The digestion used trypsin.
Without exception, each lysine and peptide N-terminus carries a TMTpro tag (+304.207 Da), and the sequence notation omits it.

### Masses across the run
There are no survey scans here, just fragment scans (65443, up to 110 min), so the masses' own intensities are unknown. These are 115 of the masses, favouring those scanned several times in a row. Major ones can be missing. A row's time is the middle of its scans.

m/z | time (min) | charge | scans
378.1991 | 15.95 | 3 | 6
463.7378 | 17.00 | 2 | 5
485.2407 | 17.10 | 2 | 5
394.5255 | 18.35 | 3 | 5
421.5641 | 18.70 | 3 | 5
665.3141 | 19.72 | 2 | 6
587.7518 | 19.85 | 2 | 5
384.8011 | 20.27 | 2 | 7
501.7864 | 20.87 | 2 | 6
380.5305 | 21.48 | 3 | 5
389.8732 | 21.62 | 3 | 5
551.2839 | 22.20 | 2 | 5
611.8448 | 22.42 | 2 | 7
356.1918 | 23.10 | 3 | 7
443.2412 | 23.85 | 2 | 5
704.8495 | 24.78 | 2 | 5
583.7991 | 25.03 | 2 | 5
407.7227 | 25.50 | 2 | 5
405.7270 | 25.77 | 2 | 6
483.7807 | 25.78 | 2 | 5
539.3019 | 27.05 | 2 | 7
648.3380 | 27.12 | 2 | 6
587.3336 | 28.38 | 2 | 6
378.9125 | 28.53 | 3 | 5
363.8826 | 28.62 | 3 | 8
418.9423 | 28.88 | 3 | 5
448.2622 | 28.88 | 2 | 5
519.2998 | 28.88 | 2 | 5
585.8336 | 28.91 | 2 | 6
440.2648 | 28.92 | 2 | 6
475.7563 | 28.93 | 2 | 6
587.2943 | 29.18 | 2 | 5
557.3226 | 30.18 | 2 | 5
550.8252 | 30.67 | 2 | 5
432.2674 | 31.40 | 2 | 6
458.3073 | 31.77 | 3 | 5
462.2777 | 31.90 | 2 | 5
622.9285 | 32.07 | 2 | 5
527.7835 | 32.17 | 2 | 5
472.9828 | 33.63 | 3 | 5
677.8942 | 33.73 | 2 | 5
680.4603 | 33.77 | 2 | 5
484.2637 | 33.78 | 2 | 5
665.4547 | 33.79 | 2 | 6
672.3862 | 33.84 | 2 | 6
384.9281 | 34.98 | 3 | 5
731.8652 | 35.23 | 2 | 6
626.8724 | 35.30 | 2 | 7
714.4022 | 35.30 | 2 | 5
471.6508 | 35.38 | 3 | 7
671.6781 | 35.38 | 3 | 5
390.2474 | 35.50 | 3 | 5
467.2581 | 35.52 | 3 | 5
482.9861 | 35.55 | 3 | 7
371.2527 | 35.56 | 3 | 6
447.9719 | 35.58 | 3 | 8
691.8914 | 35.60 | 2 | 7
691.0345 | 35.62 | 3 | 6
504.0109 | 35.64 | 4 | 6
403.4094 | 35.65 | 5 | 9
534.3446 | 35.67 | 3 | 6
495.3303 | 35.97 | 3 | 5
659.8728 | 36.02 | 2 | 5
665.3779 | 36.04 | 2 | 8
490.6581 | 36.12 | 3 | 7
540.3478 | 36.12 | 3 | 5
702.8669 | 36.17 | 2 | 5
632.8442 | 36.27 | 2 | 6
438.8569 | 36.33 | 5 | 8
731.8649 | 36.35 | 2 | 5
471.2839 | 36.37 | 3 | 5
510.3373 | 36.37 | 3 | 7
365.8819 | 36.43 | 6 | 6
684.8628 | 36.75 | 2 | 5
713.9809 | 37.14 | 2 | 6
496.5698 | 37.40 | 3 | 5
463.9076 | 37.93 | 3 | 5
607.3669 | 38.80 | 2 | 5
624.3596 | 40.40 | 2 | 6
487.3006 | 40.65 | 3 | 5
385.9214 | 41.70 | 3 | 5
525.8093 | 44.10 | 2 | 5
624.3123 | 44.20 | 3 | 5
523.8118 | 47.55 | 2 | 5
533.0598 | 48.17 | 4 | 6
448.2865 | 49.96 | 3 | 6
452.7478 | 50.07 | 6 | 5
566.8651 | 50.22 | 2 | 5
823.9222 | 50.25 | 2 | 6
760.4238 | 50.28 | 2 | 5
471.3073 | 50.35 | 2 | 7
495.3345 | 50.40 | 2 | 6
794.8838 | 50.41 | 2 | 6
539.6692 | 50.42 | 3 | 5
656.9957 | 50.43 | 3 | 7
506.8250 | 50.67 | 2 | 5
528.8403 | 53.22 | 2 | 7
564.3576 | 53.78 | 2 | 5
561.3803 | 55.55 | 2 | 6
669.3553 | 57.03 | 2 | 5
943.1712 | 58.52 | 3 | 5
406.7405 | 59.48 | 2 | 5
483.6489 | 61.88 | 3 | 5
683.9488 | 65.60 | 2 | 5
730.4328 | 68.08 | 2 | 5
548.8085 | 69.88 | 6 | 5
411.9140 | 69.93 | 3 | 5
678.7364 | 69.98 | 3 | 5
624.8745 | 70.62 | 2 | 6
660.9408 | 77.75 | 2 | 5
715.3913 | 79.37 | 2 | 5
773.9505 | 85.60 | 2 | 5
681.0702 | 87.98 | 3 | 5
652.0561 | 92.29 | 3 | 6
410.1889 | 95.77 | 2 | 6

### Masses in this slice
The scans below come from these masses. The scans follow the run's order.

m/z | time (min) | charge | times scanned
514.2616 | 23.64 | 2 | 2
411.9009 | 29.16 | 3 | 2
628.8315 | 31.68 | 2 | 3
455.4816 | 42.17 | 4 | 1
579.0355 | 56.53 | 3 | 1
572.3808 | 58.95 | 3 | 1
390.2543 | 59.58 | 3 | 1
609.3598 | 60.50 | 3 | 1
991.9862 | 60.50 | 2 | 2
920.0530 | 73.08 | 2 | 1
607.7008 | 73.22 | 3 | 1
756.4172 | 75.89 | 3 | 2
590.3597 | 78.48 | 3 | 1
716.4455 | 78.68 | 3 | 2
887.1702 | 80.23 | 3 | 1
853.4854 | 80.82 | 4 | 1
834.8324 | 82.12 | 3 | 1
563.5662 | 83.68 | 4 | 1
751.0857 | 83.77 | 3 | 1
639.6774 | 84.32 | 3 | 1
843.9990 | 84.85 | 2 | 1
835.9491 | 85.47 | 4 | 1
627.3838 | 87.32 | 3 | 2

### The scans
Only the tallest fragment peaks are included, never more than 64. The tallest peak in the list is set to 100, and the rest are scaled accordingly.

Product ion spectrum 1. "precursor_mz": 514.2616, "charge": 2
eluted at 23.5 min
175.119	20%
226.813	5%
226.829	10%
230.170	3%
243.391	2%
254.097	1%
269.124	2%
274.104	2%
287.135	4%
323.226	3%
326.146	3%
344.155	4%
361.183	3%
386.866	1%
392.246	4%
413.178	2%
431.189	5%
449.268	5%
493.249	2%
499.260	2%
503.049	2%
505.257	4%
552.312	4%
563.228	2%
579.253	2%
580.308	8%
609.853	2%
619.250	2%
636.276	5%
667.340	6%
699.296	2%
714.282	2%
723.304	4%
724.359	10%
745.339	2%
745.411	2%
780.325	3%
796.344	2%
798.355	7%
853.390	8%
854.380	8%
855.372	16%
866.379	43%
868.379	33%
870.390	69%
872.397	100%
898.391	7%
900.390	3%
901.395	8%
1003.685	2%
Plausible peptides:
  SGMSGER (prob. 0.99)
Identified fragments:
- 175.119: y1+
- 274.104: SGE internal
- 287.135: y2-NH3+
- 344.155: y3-NH3+
- 361.183: y3+
- 392.246: b1+
- 431.189: y4-NH3+
- 449.268: b2+
- 505.257: prec-H2O++
- 552.312: a3+
- 579.253: y5+
- 580.308: b3+
- 619.250: y6-NH3+
- 636.276: y6+
- 667.340: b4+
- 724.359: b5+

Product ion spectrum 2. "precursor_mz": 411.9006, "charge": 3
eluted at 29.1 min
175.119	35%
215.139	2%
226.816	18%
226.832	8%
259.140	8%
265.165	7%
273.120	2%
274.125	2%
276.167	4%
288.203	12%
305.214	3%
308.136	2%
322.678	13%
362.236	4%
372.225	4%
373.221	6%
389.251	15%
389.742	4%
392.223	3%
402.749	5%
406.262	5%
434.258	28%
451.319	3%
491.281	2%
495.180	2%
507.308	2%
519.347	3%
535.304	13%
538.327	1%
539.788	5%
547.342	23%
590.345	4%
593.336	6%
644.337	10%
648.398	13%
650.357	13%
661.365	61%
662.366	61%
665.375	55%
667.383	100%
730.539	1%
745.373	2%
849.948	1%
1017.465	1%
Plausible peptides:
  GLDDRPTR (prob. 0.99)
Identified fragments:
- 175.119: y1+
- 259.140: y2-NH3+
- 265.165: y4++
- 276.167: y2+
- 305.214: intact tag
- 322.678: y5++
- 362.236: b1+
- 373.221: y3+
- 590.345: b3+

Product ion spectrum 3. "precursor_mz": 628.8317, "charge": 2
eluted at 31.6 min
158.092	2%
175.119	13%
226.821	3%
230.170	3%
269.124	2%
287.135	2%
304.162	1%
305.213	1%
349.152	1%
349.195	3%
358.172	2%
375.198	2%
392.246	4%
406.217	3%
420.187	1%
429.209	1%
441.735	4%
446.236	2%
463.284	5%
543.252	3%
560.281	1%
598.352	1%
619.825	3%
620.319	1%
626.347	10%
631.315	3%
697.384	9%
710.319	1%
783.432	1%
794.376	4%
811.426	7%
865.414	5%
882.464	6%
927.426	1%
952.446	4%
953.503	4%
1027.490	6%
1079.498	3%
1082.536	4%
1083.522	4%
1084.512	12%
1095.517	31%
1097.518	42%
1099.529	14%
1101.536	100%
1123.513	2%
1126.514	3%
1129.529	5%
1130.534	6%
Plausible peptides:
  SAYANAAER (prob. 0.99)
Identified fragments:
- 158.092: y1-NH3+
- 175.119: y1+
- 287.135: y2-NH3+
- 304.162: y2+
- 305.213: intact tag
- 349.152: YAN internal
- 358.172: y3-NH3+
- 375.198: y3+
- 392.246: b1+
- 420.187: AYAN internal
- 429.209: y4-NH3+
- 446.236: y4+
- 463.284: b2+
- 543.252: y5-NH3+
- 560.281: y5+
- 598.352: a3+
- 619.825: prec-H2O++
- 620.319: prec-NH3++
- 626.347: b3+
- 631.315: y6+
- 697.384: b4+
- 783.432: a5+
- 794.376: y7+
- 811.426: b5+
- 865.414: y8+
- 882.464: b6+
- 953.503: b7+
- 1082.536: b8+

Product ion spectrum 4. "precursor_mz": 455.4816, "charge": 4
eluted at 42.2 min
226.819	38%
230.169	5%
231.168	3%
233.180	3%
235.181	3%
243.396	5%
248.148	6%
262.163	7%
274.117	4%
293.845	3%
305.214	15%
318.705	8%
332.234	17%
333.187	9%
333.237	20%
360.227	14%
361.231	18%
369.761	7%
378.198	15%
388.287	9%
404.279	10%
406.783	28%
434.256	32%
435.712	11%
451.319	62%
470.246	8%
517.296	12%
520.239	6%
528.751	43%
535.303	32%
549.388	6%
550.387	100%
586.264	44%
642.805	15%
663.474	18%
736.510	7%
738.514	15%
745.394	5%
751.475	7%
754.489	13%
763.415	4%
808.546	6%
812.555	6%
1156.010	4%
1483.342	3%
Plausible peptides:
  ETLDWDREHGTR (prob. 0.99)
Identified fragments:
- 305.214: intact tag
- 333.187: y3+
- 378.198: y6++
- 434.256: b1+
- 435.712: y7++
- 470.246: y4+
- 517.296: b2-H2O+
- 520.239: y8-NH3++
- 528.751: y8++
- 535.303: b2+
- 586.264: y9++
- 642.805: y10++
- 763.415: b4+

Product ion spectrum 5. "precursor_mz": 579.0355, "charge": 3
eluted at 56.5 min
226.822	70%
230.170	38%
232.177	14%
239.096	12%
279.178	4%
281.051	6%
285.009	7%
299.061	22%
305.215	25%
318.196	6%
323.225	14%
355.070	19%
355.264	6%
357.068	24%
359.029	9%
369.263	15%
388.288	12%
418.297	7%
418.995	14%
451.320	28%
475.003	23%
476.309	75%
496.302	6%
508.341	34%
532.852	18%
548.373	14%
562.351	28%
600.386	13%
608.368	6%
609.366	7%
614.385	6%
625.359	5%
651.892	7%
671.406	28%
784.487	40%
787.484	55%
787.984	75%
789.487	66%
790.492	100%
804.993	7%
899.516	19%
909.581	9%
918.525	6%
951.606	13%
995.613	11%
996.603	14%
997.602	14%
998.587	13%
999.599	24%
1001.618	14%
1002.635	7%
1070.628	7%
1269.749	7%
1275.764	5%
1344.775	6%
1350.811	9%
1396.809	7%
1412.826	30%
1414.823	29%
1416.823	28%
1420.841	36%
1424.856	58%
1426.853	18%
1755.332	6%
Plausible peptides:
  KVDLYGK (prob. 0.99)
Identified fragments:
- 305.215: intact tag
- 369.263: b1++
- 451.320: y1+
- 476.309: b3++
- 508.341: y2+
- 532.852: b4++
- 614.385: b5++
- 671.406: y3+
- 784.487: y4+
- 899.516: y5+
- 951.606: b3+
- 998.587: y6+

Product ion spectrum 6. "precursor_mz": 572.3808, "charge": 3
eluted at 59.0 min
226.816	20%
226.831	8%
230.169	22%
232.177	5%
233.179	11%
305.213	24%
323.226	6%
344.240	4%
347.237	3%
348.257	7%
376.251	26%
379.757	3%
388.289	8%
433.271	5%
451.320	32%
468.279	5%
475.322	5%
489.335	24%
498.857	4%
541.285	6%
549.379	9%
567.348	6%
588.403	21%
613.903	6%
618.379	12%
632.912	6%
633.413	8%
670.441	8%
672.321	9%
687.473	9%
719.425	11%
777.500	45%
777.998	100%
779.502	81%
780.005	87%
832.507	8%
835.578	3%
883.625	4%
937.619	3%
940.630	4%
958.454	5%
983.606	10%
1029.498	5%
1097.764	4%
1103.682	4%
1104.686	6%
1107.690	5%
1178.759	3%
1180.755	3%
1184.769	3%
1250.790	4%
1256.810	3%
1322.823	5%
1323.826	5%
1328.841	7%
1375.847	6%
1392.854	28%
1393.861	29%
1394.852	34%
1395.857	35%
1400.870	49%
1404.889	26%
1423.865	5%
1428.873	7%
Plausible peptides:
  ALETLKK (prob. 0.95)
Identified fragments:
- 305.213: intact tag
- 348.257: a1+
- 376.251: b1+
- 451.320: y1+
- 489.335: b2+
- 498.857: y3++
- 549.379: y4++
- 613.903: y5++
- 618.379: b3+
- 632.912: b6++
- 633.413: b6++ isotope
- 670.441: y6++
- 719.425: b4+
- 832.507: b5+
- 883.625: y2+
- 1097.764: y4+

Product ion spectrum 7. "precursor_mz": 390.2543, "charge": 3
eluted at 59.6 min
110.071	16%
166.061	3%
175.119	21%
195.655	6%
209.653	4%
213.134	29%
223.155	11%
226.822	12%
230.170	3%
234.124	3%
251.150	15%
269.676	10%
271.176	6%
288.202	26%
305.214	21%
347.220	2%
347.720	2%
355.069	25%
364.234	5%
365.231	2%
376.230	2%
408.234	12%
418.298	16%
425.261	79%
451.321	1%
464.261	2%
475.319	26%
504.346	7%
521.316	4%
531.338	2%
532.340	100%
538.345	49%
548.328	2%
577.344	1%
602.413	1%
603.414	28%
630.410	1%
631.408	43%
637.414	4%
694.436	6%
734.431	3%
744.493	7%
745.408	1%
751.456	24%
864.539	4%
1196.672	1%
Plausible peptides:
  LGGVIHIR (prob. 0.99)
Identified fragments:
- 110.071: imm(H)
- 175.119: y1+
- 213.134: y3++
- 223.155: IH-CO internal
- 251.150: IH internal
- 269.676: y4++
- 271.176: y2-NH3+
- 288.202: y2+
- 305.214: intact tag
- 347.720: y6++
- 364.234: IHI internal
- 376.230: y7++
- 408.234: y3-NH3+
- 418.298: b1+
- 425.261: y3+
- 475.319: b2+
- 504.346: a3+
- 521.316: y4-NH3+
- 532.340: b3+
- 538.345: y4+
- 603.414: a4+
- 631.408: b4+
- 637.414: y5+
- 694.436: y6+
- 734.431: y7-NH3+
- 744.493: b5+
- 751.456: y7+

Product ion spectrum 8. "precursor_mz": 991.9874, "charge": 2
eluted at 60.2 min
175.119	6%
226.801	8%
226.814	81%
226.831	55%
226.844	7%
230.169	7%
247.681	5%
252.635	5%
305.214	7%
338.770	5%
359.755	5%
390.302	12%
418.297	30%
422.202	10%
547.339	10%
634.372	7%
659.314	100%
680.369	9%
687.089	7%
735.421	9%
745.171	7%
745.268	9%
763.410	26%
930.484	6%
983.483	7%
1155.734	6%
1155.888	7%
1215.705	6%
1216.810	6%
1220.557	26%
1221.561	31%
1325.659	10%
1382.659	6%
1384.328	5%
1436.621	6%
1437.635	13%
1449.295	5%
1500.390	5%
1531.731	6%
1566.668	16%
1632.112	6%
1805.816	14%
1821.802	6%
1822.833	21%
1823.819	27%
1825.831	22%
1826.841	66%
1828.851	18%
Plausible peptides:
  IESEPSYVDGYYTR (prob. 0.90)
Identified fragments:
- 175.119: y1+
- 305.214: intact tag
- 390.302: a1+
- 418.297: b1+
- 422.202: y3-NH3+
- 547.339: b2+
- 634.372: b3+
- 659.314: y5+
- 735.421: a4+
- 763.410: b4+
- 1220.557: y10+
- 1221.561: y10+ isotope
- 1436.621: y12+

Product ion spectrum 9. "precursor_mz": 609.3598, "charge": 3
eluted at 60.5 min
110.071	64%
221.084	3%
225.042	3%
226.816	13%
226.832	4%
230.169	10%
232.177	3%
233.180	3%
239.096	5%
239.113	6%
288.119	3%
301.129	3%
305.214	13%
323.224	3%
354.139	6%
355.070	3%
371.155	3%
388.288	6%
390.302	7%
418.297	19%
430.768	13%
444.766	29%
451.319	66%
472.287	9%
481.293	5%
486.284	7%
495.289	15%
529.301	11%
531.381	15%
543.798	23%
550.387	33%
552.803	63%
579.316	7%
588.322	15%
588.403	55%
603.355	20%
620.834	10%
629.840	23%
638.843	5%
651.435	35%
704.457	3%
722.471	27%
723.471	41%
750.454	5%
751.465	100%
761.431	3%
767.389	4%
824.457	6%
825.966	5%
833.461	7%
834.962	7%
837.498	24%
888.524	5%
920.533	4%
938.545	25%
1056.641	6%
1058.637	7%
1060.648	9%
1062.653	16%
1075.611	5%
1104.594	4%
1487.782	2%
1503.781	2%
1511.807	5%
Plausible peptides:
  LLGYHTDATVK (prob. 0.99)
Identified fragments:
- 110.071: imm(H)
- 239.113: HT internal
- 288.119: TDA internal
- 301.129: YH internal
- 305.214: intact tag
- 354.139: HTD internal
- 390.302: a1+
- 418.297: b1+
- 444.766: b5++
- 451.319: y1+
- 486.284: b6-H2O++
- 495.289: b6++
- 529.301: y7-H2O++
- 531.381: b2+
- 543.798: b7-H2O++
- 550.387: y2+
- 552.803: b7++
- 579.316: b8-H2O++
- 588.322: b8++
- 588.403: b3+
- 603.355: prec-H2O+++
- 629.840: b9-H2O++
- 638.843: b9++
- 651.435: y3+
- 704.457: y4-H2O+
- 722.471: y4+
- 723.471: a4+
- 751.465: b4+
- 837.498: y5+
- 888.524: b5+
- 920.533: y6-H2O+
- 938.545: y6+
- 1075.611: y7+
- 1104.594: b7+

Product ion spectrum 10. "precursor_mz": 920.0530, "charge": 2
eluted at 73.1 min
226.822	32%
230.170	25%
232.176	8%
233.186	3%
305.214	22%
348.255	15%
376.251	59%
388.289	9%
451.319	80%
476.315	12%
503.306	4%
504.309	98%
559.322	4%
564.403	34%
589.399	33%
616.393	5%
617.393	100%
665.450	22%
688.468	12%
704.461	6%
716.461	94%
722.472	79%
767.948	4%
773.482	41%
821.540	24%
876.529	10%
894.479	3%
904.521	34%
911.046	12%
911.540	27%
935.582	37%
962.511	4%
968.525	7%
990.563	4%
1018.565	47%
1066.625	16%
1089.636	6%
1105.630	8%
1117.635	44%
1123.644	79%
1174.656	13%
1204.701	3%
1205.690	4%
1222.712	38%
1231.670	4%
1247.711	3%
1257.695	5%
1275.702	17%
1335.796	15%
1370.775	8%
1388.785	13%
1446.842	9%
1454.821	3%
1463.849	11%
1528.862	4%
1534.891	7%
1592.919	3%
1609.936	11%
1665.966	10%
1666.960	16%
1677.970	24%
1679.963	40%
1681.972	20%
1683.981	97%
Plausible peptides:
  AQIVGMNVGTLK (prob. 0.99)
Identified fragments:
- 305.214: intact tag
- 348.255: a1+
- 376.251: b1+
- 451.319: y1+
- 476.315: a2+
- 504.309: b2+
- 564.403: y2+
- 589.399: a3+
- 617.393: b3+
- 665.450: y3+
- 688.468: a4+
- 704.461: y4-H2O+
- 716.461: b4+
- 722.472: y4+
- 773.482: b5+
- 821.540: y5+
- 876.529: a6+
- 904.521: b6+
- 911.046: prec-H2O++
- 911.540: prec-NH3++
- 935.582: y6+
- 1018.565: b7+
- 1066.625: y7+
- 1089.636: a8+
- 1105.630: y8-H2O+
- 1117.635: b8+
- 1123.644: y8+
- 1174.656: b9+
- 1204.701: y9-H2O+
- 1205.690: y9-NH3+
- 1222.712: y9+
- 1247.711: a10+
- 1257.695: b10-H2O+
- 1275.702: b10+
- 1335.796: y10+
- 1370.775: b11-H2O+
- 1388.785: b11+
- 1463.849: y11+

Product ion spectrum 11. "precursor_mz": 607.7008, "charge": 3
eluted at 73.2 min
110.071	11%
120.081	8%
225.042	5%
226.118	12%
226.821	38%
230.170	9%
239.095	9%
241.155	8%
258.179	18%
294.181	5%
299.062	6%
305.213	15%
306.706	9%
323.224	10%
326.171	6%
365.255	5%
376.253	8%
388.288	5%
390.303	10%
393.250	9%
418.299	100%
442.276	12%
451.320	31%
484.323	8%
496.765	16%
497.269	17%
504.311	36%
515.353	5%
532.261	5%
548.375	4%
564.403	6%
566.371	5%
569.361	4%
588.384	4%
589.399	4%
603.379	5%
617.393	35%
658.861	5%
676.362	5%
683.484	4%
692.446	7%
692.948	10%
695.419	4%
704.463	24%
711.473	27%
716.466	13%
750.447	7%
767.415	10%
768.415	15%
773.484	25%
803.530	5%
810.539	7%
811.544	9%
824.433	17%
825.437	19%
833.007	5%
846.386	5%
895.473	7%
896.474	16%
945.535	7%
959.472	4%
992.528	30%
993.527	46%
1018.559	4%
Compared with scan 10, this peptide measures about 18.01 Da lighter. The peaks in common include that scan's b1+, b2+, b3+, b4+, b5+, b7+, y1+ and y2+. Shifted by that mass: that scan's y4+ to 704.463, y5+ to 803.530.
Plausible peptides:
  AQIVGMNVGT[Dehydrated]LK (prob. 0.90)
Identified fragments:
- 305.213: intact tag
- 376.253: b1+
- 451.320: y1+
- 504.311: b2+
- 564.403: y2+
- 589.399: a3+
- 617.393: b3+
- 704.463: y4+
- 716.466: b4+
- 773.484: b5+
- 803.530: y5+
- 1018.559: b7+

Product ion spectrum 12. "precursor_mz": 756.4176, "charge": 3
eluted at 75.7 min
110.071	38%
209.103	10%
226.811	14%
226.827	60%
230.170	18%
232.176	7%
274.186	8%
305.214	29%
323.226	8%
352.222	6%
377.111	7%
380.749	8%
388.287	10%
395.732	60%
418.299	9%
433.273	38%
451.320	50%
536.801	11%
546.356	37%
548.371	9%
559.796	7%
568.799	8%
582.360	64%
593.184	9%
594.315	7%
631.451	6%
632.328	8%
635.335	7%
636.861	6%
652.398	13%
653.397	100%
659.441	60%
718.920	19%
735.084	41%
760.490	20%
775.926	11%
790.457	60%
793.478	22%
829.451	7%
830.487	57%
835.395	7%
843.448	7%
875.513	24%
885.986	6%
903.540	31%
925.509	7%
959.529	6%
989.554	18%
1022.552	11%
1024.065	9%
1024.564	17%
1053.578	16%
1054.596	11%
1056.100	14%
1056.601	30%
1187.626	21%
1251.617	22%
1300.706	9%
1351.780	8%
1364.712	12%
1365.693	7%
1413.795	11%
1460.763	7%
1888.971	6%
Plausible peptides:
  QLLTDNM[Oxidation]DILHAMK (prob. 0.99)
Identified fragments:
- 110.071: imm(H)
- 209.103: HA internal
- 305.214: intact tag
- 377.111: DNM[Oxidation] internal
- 395.732: y4++
- 433.273: b1+
- 451.320: y1+
- 546.356: b2+
- 582.360: y2+
- 631.451: a3+
- 653.397: y3+
- 659.441: b3+
- 735.084: prec-CH4SO+++
- 760.490: b4+
- 790.457: y4+
- 843.448: b12++
- 875.513: b5+
- 903.540: y5+
- 989.554: b6+
- 1187.626: b8-CH4SO+
- 1251.617: b8+
- 1300.706: b9-CH4SO+
- 1364.712: b9+
- 1413.795: b10-CH4SO+
- 1460.763: b10-NH3+

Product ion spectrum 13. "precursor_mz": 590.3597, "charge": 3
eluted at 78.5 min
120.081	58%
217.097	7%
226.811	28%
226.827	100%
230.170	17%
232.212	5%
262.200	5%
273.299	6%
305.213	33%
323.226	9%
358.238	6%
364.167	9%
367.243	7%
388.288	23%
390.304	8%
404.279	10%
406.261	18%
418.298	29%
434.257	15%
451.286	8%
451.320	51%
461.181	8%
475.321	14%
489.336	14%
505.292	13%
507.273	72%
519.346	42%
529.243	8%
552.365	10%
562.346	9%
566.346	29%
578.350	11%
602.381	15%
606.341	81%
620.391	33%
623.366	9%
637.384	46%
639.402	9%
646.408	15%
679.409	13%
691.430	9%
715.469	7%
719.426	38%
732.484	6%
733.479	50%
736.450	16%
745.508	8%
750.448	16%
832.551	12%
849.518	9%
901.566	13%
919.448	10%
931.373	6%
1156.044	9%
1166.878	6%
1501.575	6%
Plausible peptides:
  LTTLVSNVADK (prob. 0.99)
Identified fragments:
- 305.213: intact tag
- 390.304: a1+
- 418.298: b1+
- 451.320: y1+
- 519.346: b2+
- 566.346: y2+
- 602.381: b3-H2O+
- 620.391: b3+
- 637.384: y3+
- 715.469: b4-H2O+
- 719.426: y4-NH3+
- 733.479: b4+
- 736.450: y4+
- 832.551: b5+
- 901.566: b6-H2O+

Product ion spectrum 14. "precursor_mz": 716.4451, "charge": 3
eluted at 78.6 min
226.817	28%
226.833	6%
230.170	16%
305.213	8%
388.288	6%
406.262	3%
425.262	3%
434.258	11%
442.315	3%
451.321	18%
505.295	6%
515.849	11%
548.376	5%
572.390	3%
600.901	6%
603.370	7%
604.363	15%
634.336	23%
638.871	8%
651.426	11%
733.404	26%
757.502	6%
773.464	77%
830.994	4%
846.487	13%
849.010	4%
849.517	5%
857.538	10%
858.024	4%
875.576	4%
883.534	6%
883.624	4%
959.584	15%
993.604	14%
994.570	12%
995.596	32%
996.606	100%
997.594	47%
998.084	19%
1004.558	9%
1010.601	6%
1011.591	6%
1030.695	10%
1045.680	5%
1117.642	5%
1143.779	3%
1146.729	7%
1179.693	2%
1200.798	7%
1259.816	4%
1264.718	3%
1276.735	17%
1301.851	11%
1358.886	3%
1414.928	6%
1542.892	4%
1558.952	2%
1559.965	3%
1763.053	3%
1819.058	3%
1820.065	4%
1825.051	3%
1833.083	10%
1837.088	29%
Plausible peptides:
  EAEVITGIFKK (prob. 0.99)
Identified fragments:
- 305.213: intact tag
- 406.262: a1+
- 434.258: b1+
- 442.315: y2++
- 451.321: y1+
- 505.295: b2+
- 515.849: y3++
- 572.390: y4++
- 600.901: y5++
- 634.336: b3+
- 651.426: y6++
- 733.404: b4+
- 757.502: y8++
- 846.487: b5+
- 849.010: b10++
- 849.517: b10++ isotope
- 857.538: y10++
- 883.624: y2+
- 1004.558: b7+
- 1030.695: y3+
- 1117.642: b8+
- 1143.779: y4+
- 1200.798: y5+
- 1264.718: b9+
- 1301.851: y6+
- 1414.928: y7+
Likely co-fragmented peptide: ALDIRPPAQPLALVSGAR/3 at m/z 717.10, with b3+ 604.363, y9+ 883.534, y10+ 1011.591, y12+ 1179.693, y13+ 1276.735

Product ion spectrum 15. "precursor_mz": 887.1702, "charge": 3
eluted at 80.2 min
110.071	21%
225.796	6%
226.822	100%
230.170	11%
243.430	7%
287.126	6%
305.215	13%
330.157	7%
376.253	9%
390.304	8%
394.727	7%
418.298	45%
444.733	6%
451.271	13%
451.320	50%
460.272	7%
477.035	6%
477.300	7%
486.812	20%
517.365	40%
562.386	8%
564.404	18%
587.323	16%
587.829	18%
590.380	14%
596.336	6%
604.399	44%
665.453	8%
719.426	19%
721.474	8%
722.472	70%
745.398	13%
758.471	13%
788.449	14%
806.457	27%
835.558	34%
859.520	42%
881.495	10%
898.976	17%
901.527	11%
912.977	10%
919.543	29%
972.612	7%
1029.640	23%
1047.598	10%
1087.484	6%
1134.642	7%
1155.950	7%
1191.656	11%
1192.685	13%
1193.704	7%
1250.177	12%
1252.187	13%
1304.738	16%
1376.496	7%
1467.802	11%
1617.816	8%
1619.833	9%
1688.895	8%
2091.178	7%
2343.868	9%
Plausible peptides:
  ATIESIQSGLYYGHLGTIK (prob. 0.99)
Identified fragments:
- 110.071: imm(H)
- 305.215: intact tag
- 376.253: b1+
- 451.320: y1+
- 477.300: b2+
- 486.812: y6++
- 562.386: a3+
- 564.404: y2+
- 590.380: b3+
- 665.453: y3+
- 719.426: b4+
- 722.472: y4+
- 788.449: b5-H2O+
- 806.457: b5+
- 835.558: y5+
- 881.495: prec-NH3+++
- 901.527: b6-H2O+
- 912.977: b14++
- 919.543: b6+
- 972.612: y6+
- 1029.640: y7+
- 1047.598: b7+
- 1134.642: b8+
- 1191.656: b9+
- 1304.738: b10+
- 1467.802: b11+

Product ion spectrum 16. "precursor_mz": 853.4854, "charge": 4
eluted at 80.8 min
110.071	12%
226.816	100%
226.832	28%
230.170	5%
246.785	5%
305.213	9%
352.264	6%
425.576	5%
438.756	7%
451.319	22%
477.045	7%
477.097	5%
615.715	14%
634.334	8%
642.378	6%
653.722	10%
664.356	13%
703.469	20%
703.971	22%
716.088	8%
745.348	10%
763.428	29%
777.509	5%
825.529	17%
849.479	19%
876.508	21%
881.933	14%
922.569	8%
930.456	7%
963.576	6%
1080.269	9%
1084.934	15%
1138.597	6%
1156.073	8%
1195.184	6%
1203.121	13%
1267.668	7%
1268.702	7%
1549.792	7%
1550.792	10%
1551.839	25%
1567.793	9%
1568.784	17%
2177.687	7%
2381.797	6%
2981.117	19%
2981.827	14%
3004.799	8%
Plausible peptides:
  SGQSVIFNESVDHGPFPLAQLKK (prob. 0.90)
Identified fragments:
- 110.071: imm(H)
- 305.213: intact tag
- 451.319: y1+
- 653.722: y12+++
- 664.356: b4+
- 703.469: y7++
- 703.971: y7++ isotope
- 763.428: b5+
- 825.529: y9++
- 876.508: b6+
- 922.569: y11++
- 1549.792: b12-H2O+
- 1550.792: b12-H2O+ isotope
- 1567.793: b12+
- 1568.784: b12+ isotope

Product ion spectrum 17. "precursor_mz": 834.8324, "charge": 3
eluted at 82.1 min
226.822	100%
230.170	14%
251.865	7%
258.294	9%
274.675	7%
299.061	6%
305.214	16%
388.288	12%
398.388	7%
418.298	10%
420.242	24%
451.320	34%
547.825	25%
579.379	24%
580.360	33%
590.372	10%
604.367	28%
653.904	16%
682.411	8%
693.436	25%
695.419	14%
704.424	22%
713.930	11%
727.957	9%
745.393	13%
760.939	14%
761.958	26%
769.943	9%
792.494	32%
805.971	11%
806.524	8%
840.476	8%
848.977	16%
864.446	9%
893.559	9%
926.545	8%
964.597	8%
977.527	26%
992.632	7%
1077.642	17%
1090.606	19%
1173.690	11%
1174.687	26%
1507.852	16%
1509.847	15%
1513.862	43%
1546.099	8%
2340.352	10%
Plausible peptides:
  DKNQLVTMASIIEK (prob. 0.99)
Identified fragments:
- 305.214: intact tag
- 420.242: b1+
- 451.320: y1+
- 547.825: b4++
- 580.360: y2+
- 604.367: b5++
- 653.904: b6++
- 693.436: y3+
- 695.419: b7-H2O++
- 704.424: b7++
- 760.939: b8-H2O++
- 769.943: b8++
- 806.524: y4+
- 840.476: b10-NH3++
- 848.977: b10++
- 893.559: y5+
- 964.597: y6+
- 1077.642: y7-H2O+

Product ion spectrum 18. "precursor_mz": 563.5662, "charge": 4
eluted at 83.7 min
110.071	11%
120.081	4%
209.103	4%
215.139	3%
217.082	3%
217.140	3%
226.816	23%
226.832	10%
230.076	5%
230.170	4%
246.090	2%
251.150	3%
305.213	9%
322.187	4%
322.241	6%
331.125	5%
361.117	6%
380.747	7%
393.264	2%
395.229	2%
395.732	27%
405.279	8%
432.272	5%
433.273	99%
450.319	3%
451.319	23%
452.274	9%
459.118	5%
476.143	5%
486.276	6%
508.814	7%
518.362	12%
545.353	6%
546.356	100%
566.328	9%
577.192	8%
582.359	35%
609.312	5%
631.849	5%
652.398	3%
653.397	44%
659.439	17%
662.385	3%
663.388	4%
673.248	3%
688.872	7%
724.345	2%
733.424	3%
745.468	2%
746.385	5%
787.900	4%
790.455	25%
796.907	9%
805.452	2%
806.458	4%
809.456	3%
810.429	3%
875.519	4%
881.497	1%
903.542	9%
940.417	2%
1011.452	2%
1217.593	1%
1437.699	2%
Compared with scan 12, the neutral mass is about 16.00 Da lighter. Recurring here: that scan's b3+, b5+, y1+, y2+, y3+, y4+, y4++ and y5+.
Plausible peptides:
  QLLTDNMDILHAMK (prob. 0.99)
Identified fragments:
- 110.071: imm(H)
- 209.103: HA internal
- 215.139: LT internal
- 217.082: TD internal
- 230.076: DN internal
- 246.090: NM internal
- 251.150: LH internal
- 305.213: intact tag
- 322.187: LHA internal
- 331.125: TDN internal
- 361.117: DNM internal
- 395.732: y4++
- 405.279: a1+
- 433.273: b1+
- 451.319: y1+
- 452.274: y5++
- 476.143: DNMD internal
- 508.814: y6++
- 518.362: a2+
- 546.356: b2+
- 566.328: y7++
- 582.359: y2+
- 631.849: y8++
- 653.397: y3+
- 659.439: b3+
- 688.872: y9++
- 746.385: y10++
- 787.900: y11-H2O++
- 790.455: y4+
- 796.907: y11++
- 875.519: b5+
- 903.542: y5+

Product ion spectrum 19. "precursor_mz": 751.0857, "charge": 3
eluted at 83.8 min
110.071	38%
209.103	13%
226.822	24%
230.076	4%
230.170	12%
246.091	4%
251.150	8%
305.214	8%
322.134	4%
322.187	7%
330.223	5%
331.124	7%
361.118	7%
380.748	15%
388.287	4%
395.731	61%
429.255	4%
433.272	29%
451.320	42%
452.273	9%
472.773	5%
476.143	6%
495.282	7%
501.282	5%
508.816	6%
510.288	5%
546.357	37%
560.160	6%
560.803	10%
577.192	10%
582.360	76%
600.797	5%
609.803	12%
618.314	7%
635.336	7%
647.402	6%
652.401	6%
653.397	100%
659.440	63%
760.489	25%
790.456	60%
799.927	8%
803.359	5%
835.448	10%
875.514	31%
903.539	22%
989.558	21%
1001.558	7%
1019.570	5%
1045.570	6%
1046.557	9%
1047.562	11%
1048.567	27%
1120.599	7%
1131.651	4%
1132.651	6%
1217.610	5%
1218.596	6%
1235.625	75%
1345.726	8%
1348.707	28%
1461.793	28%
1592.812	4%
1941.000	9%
The same neutral mass as scan 18, at another charge and at about the same time. Recurring here: scan 18's y1+, y2+, y3+, y4+, y4++, y5+, y5++ and y6++.
Plausible peptides:
  QLLTDNMDILHAMK (prob. 0.99)
Identified fragments:
- 110.071: imm(H)
- 209.103: HA internal
- 230.076: DN internal
- 246.091: NM internal
- 251.150: LH internal
- 305.214: intact tag
- 322.187: LHA internal
- 331.124: TDN internal
- 361.118: DNM internal
- 395.731: y4++
- 433.272: b1+
- 451.320: y1+
- 452.273: y5++
- 476.143: DNMD internal
- 508.816: y6++
- 546.357: b2+
- 582.360: y2+
- 653.397: y3+
- 659.440: b3+
- 760.489: b4+
- 790.456: y4+
- 799.927: b11++
- 835.448: b12++
- 875.514: b5+
- 903.539: y5+
- 989.558: b6+
- 1120.599: b7+
- 1131.651: y7+
- 1217.610: b8-H2O+
- 1218.596: b8-NH3+
- 1235.625: b8+
- 1348.707: b9+
- 1461.793: b10+
- 1592.812: y11+

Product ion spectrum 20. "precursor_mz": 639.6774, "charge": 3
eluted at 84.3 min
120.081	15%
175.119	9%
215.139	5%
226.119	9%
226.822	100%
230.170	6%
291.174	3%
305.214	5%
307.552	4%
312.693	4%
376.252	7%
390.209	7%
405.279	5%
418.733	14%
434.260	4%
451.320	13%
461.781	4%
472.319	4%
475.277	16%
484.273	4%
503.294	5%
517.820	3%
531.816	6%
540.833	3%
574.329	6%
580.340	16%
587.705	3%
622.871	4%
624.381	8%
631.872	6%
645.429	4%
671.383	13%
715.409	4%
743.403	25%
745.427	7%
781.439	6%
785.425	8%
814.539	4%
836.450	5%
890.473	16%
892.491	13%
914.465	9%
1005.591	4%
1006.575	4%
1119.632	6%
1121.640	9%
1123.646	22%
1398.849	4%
Plausible peptides:
  AFGYFLENPAISQR (prob. 0.99)
Identified fragments:
- 120.081: imm(F)
- 175.119: y1+
- 305.214: intact tag
- 376.252: b1+
- 390.209: y3+
- 503.294: y4+
- 574.329: y5+
- 580.340: b3+
- 671.383: y6+
- 715.409: a4+
- 743.403: b4+
- 785.425: y7+
- 890.473: b5+
- 914.465: y8+

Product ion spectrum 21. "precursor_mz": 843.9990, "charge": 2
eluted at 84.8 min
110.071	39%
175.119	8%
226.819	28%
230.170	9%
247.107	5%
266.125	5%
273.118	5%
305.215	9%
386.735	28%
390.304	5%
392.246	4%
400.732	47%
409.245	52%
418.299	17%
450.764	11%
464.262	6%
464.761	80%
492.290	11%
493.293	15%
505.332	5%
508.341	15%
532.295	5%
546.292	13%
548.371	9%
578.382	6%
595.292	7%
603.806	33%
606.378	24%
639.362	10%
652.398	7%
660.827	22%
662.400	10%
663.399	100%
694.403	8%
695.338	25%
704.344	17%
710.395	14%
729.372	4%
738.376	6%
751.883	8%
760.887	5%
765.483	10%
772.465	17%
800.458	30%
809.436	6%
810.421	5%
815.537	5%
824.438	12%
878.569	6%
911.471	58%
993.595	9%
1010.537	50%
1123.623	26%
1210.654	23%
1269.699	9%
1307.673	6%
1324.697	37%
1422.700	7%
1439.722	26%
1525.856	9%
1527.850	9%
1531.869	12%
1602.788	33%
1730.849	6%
Plausible peptides:
  ISFLIDADGK (prob. 0.90)
Identified fragments:
- 305.215: intact tag
- 390.304: a1+
- 418.299: b1+
- 505.332: b2+
- 508.341: y2+
- 652.398: b3+
- 694.403: y4+
- 765.483: b4+
- 809.436: y5+
- 878.569: b5+
- 993.595: b6+
- 1269.699: y9+
Likely co-fragmented peptide: STLGHQYDNSLVSNAFGFLR/3 at m/z 844.10, with y1+ 175.119, y4+ 492.290, b2+ 493.293, b3+ 606.378, y5+ 639.362, b4+ 663.399, y6+ 710.395, b5+ 800.458, y7+ 824.438, y8+ 911.471, y9+ 1010.537, y10+ 1123.623, y11+ 1210.654, y12+ 1324.697, y13+ 1439.722, y14+ 1602.788, y15+ 1730.849

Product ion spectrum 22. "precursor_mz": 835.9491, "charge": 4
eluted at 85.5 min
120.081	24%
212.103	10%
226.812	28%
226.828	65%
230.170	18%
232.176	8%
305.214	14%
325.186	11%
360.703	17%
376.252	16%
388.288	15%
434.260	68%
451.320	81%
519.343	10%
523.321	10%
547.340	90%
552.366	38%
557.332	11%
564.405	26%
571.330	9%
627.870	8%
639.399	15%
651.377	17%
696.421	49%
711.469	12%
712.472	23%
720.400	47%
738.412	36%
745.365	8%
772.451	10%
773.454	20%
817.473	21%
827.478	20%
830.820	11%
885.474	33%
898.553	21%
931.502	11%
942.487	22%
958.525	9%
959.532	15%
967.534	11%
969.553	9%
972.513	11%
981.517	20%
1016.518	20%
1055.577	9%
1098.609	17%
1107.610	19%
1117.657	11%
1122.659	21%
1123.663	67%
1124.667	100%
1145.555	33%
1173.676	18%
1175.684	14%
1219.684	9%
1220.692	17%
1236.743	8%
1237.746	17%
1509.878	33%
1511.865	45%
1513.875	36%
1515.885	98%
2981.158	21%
Plausible peptides:
  AFQSFMEPADKTPNLLDMGSTK (prob. 0.99)
Identified fragments:
- 120.081: imm(F)
- 305.214: intact tag
- 325.186: PNL internal
- 376.252: b1+
- 451.320: y1+
- 523.321: b2+
- 552.366: y2+
- 639.399: y3+
- 651.377: b3+
- 696.421: y4+
- 720.400: b4-H2O+
- 738.412: b4+
- 817.473: PADKT internal
- 885.474: b5+
- 942.487: y6+
- 972.513: b12-H2O++
- 981.517: b12++
- 1016.518: b6+
- 1055.577: y7+
- 1098.609: y15++
- 1145.555: b7+

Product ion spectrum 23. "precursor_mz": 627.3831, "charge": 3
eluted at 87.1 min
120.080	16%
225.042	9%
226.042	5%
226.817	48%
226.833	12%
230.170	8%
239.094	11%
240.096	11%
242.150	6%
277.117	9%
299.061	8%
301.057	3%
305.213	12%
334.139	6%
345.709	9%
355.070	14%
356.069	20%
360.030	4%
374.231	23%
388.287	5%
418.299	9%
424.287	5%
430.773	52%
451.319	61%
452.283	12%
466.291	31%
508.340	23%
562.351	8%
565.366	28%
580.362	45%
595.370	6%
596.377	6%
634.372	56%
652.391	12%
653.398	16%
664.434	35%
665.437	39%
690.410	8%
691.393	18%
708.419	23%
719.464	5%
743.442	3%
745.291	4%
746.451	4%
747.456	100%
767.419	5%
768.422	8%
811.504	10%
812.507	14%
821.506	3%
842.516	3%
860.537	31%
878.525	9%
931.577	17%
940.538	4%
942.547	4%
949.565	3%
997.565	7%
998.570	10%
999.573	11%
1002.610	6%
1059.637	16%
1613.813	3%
Plausible peptides:
  LTDILAAGLQQ[Deamidated]K (prob. 0.99)
Identified fragments:
- 242.150: AGL internal
- 305.213: intact tag
- 418.299: b1+
- 451.319: y1+
- 562.351: y2-H2O+
- 580.362: y2+
- 634.372: b3+
- 690.410: y3-H2O+
- 691.393: y3-NH3+
- 708.419: y3+
- 719.464: a4+
- 747.456: b4+
- 821.506: y4+
- 860.537: b5+
- 878.525: y5+
- 931.577: b6+
- 949.565: y6+
- 1002.610: b7+
- 1059.637: b8+

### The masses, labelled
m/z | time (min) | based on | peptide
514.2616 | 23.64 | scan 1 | SGMSGER
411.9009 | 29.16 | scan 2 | GLDDRPTR
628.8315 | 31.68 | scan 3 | SAYANAAER
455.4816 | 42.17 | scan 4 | ETLDWDREHGTR
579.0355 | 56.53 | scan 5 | KVDLYGK
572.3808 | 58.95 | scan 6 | ALETLKK
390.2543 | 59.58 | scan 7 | LGGVIHIR
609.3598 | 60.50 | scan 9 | LLGYHTDATVK
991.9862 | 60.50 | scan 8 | IESEPSYVDGYYTR
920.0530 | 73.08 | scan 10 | AQIVGMNVGTLK
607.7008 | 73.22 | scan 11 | AQIVGMNVGT[Dehydrated]LK
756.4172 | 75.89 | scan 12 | QLLTDNM[Oxidation]DILHAMK
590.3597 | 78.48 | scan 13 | LTTLVSNVADK
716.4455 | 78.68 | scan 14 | EAEVITGIFKK
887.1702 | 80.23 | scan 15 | ATIESIQSGLYYGHLGTIK
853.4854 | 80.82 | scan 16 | SGQSVIFNESVDHGPFPLAQLKK
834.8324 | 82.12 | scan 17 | DKNQLVTMASIIEK
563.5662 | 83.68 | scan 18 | QLLTDNMDILHAMK
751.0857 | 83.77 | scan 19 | QLLTDNMDILHAMK
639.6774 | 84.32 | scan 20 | AFGYFLENPAISQR
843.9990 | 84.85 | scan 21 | ISFLIDADGK
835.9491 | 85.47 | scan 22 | AFQSFMEPADKTPNLLDMGSTK
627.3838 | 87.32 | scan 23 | LTDILAAGLQQ[Deamidated]K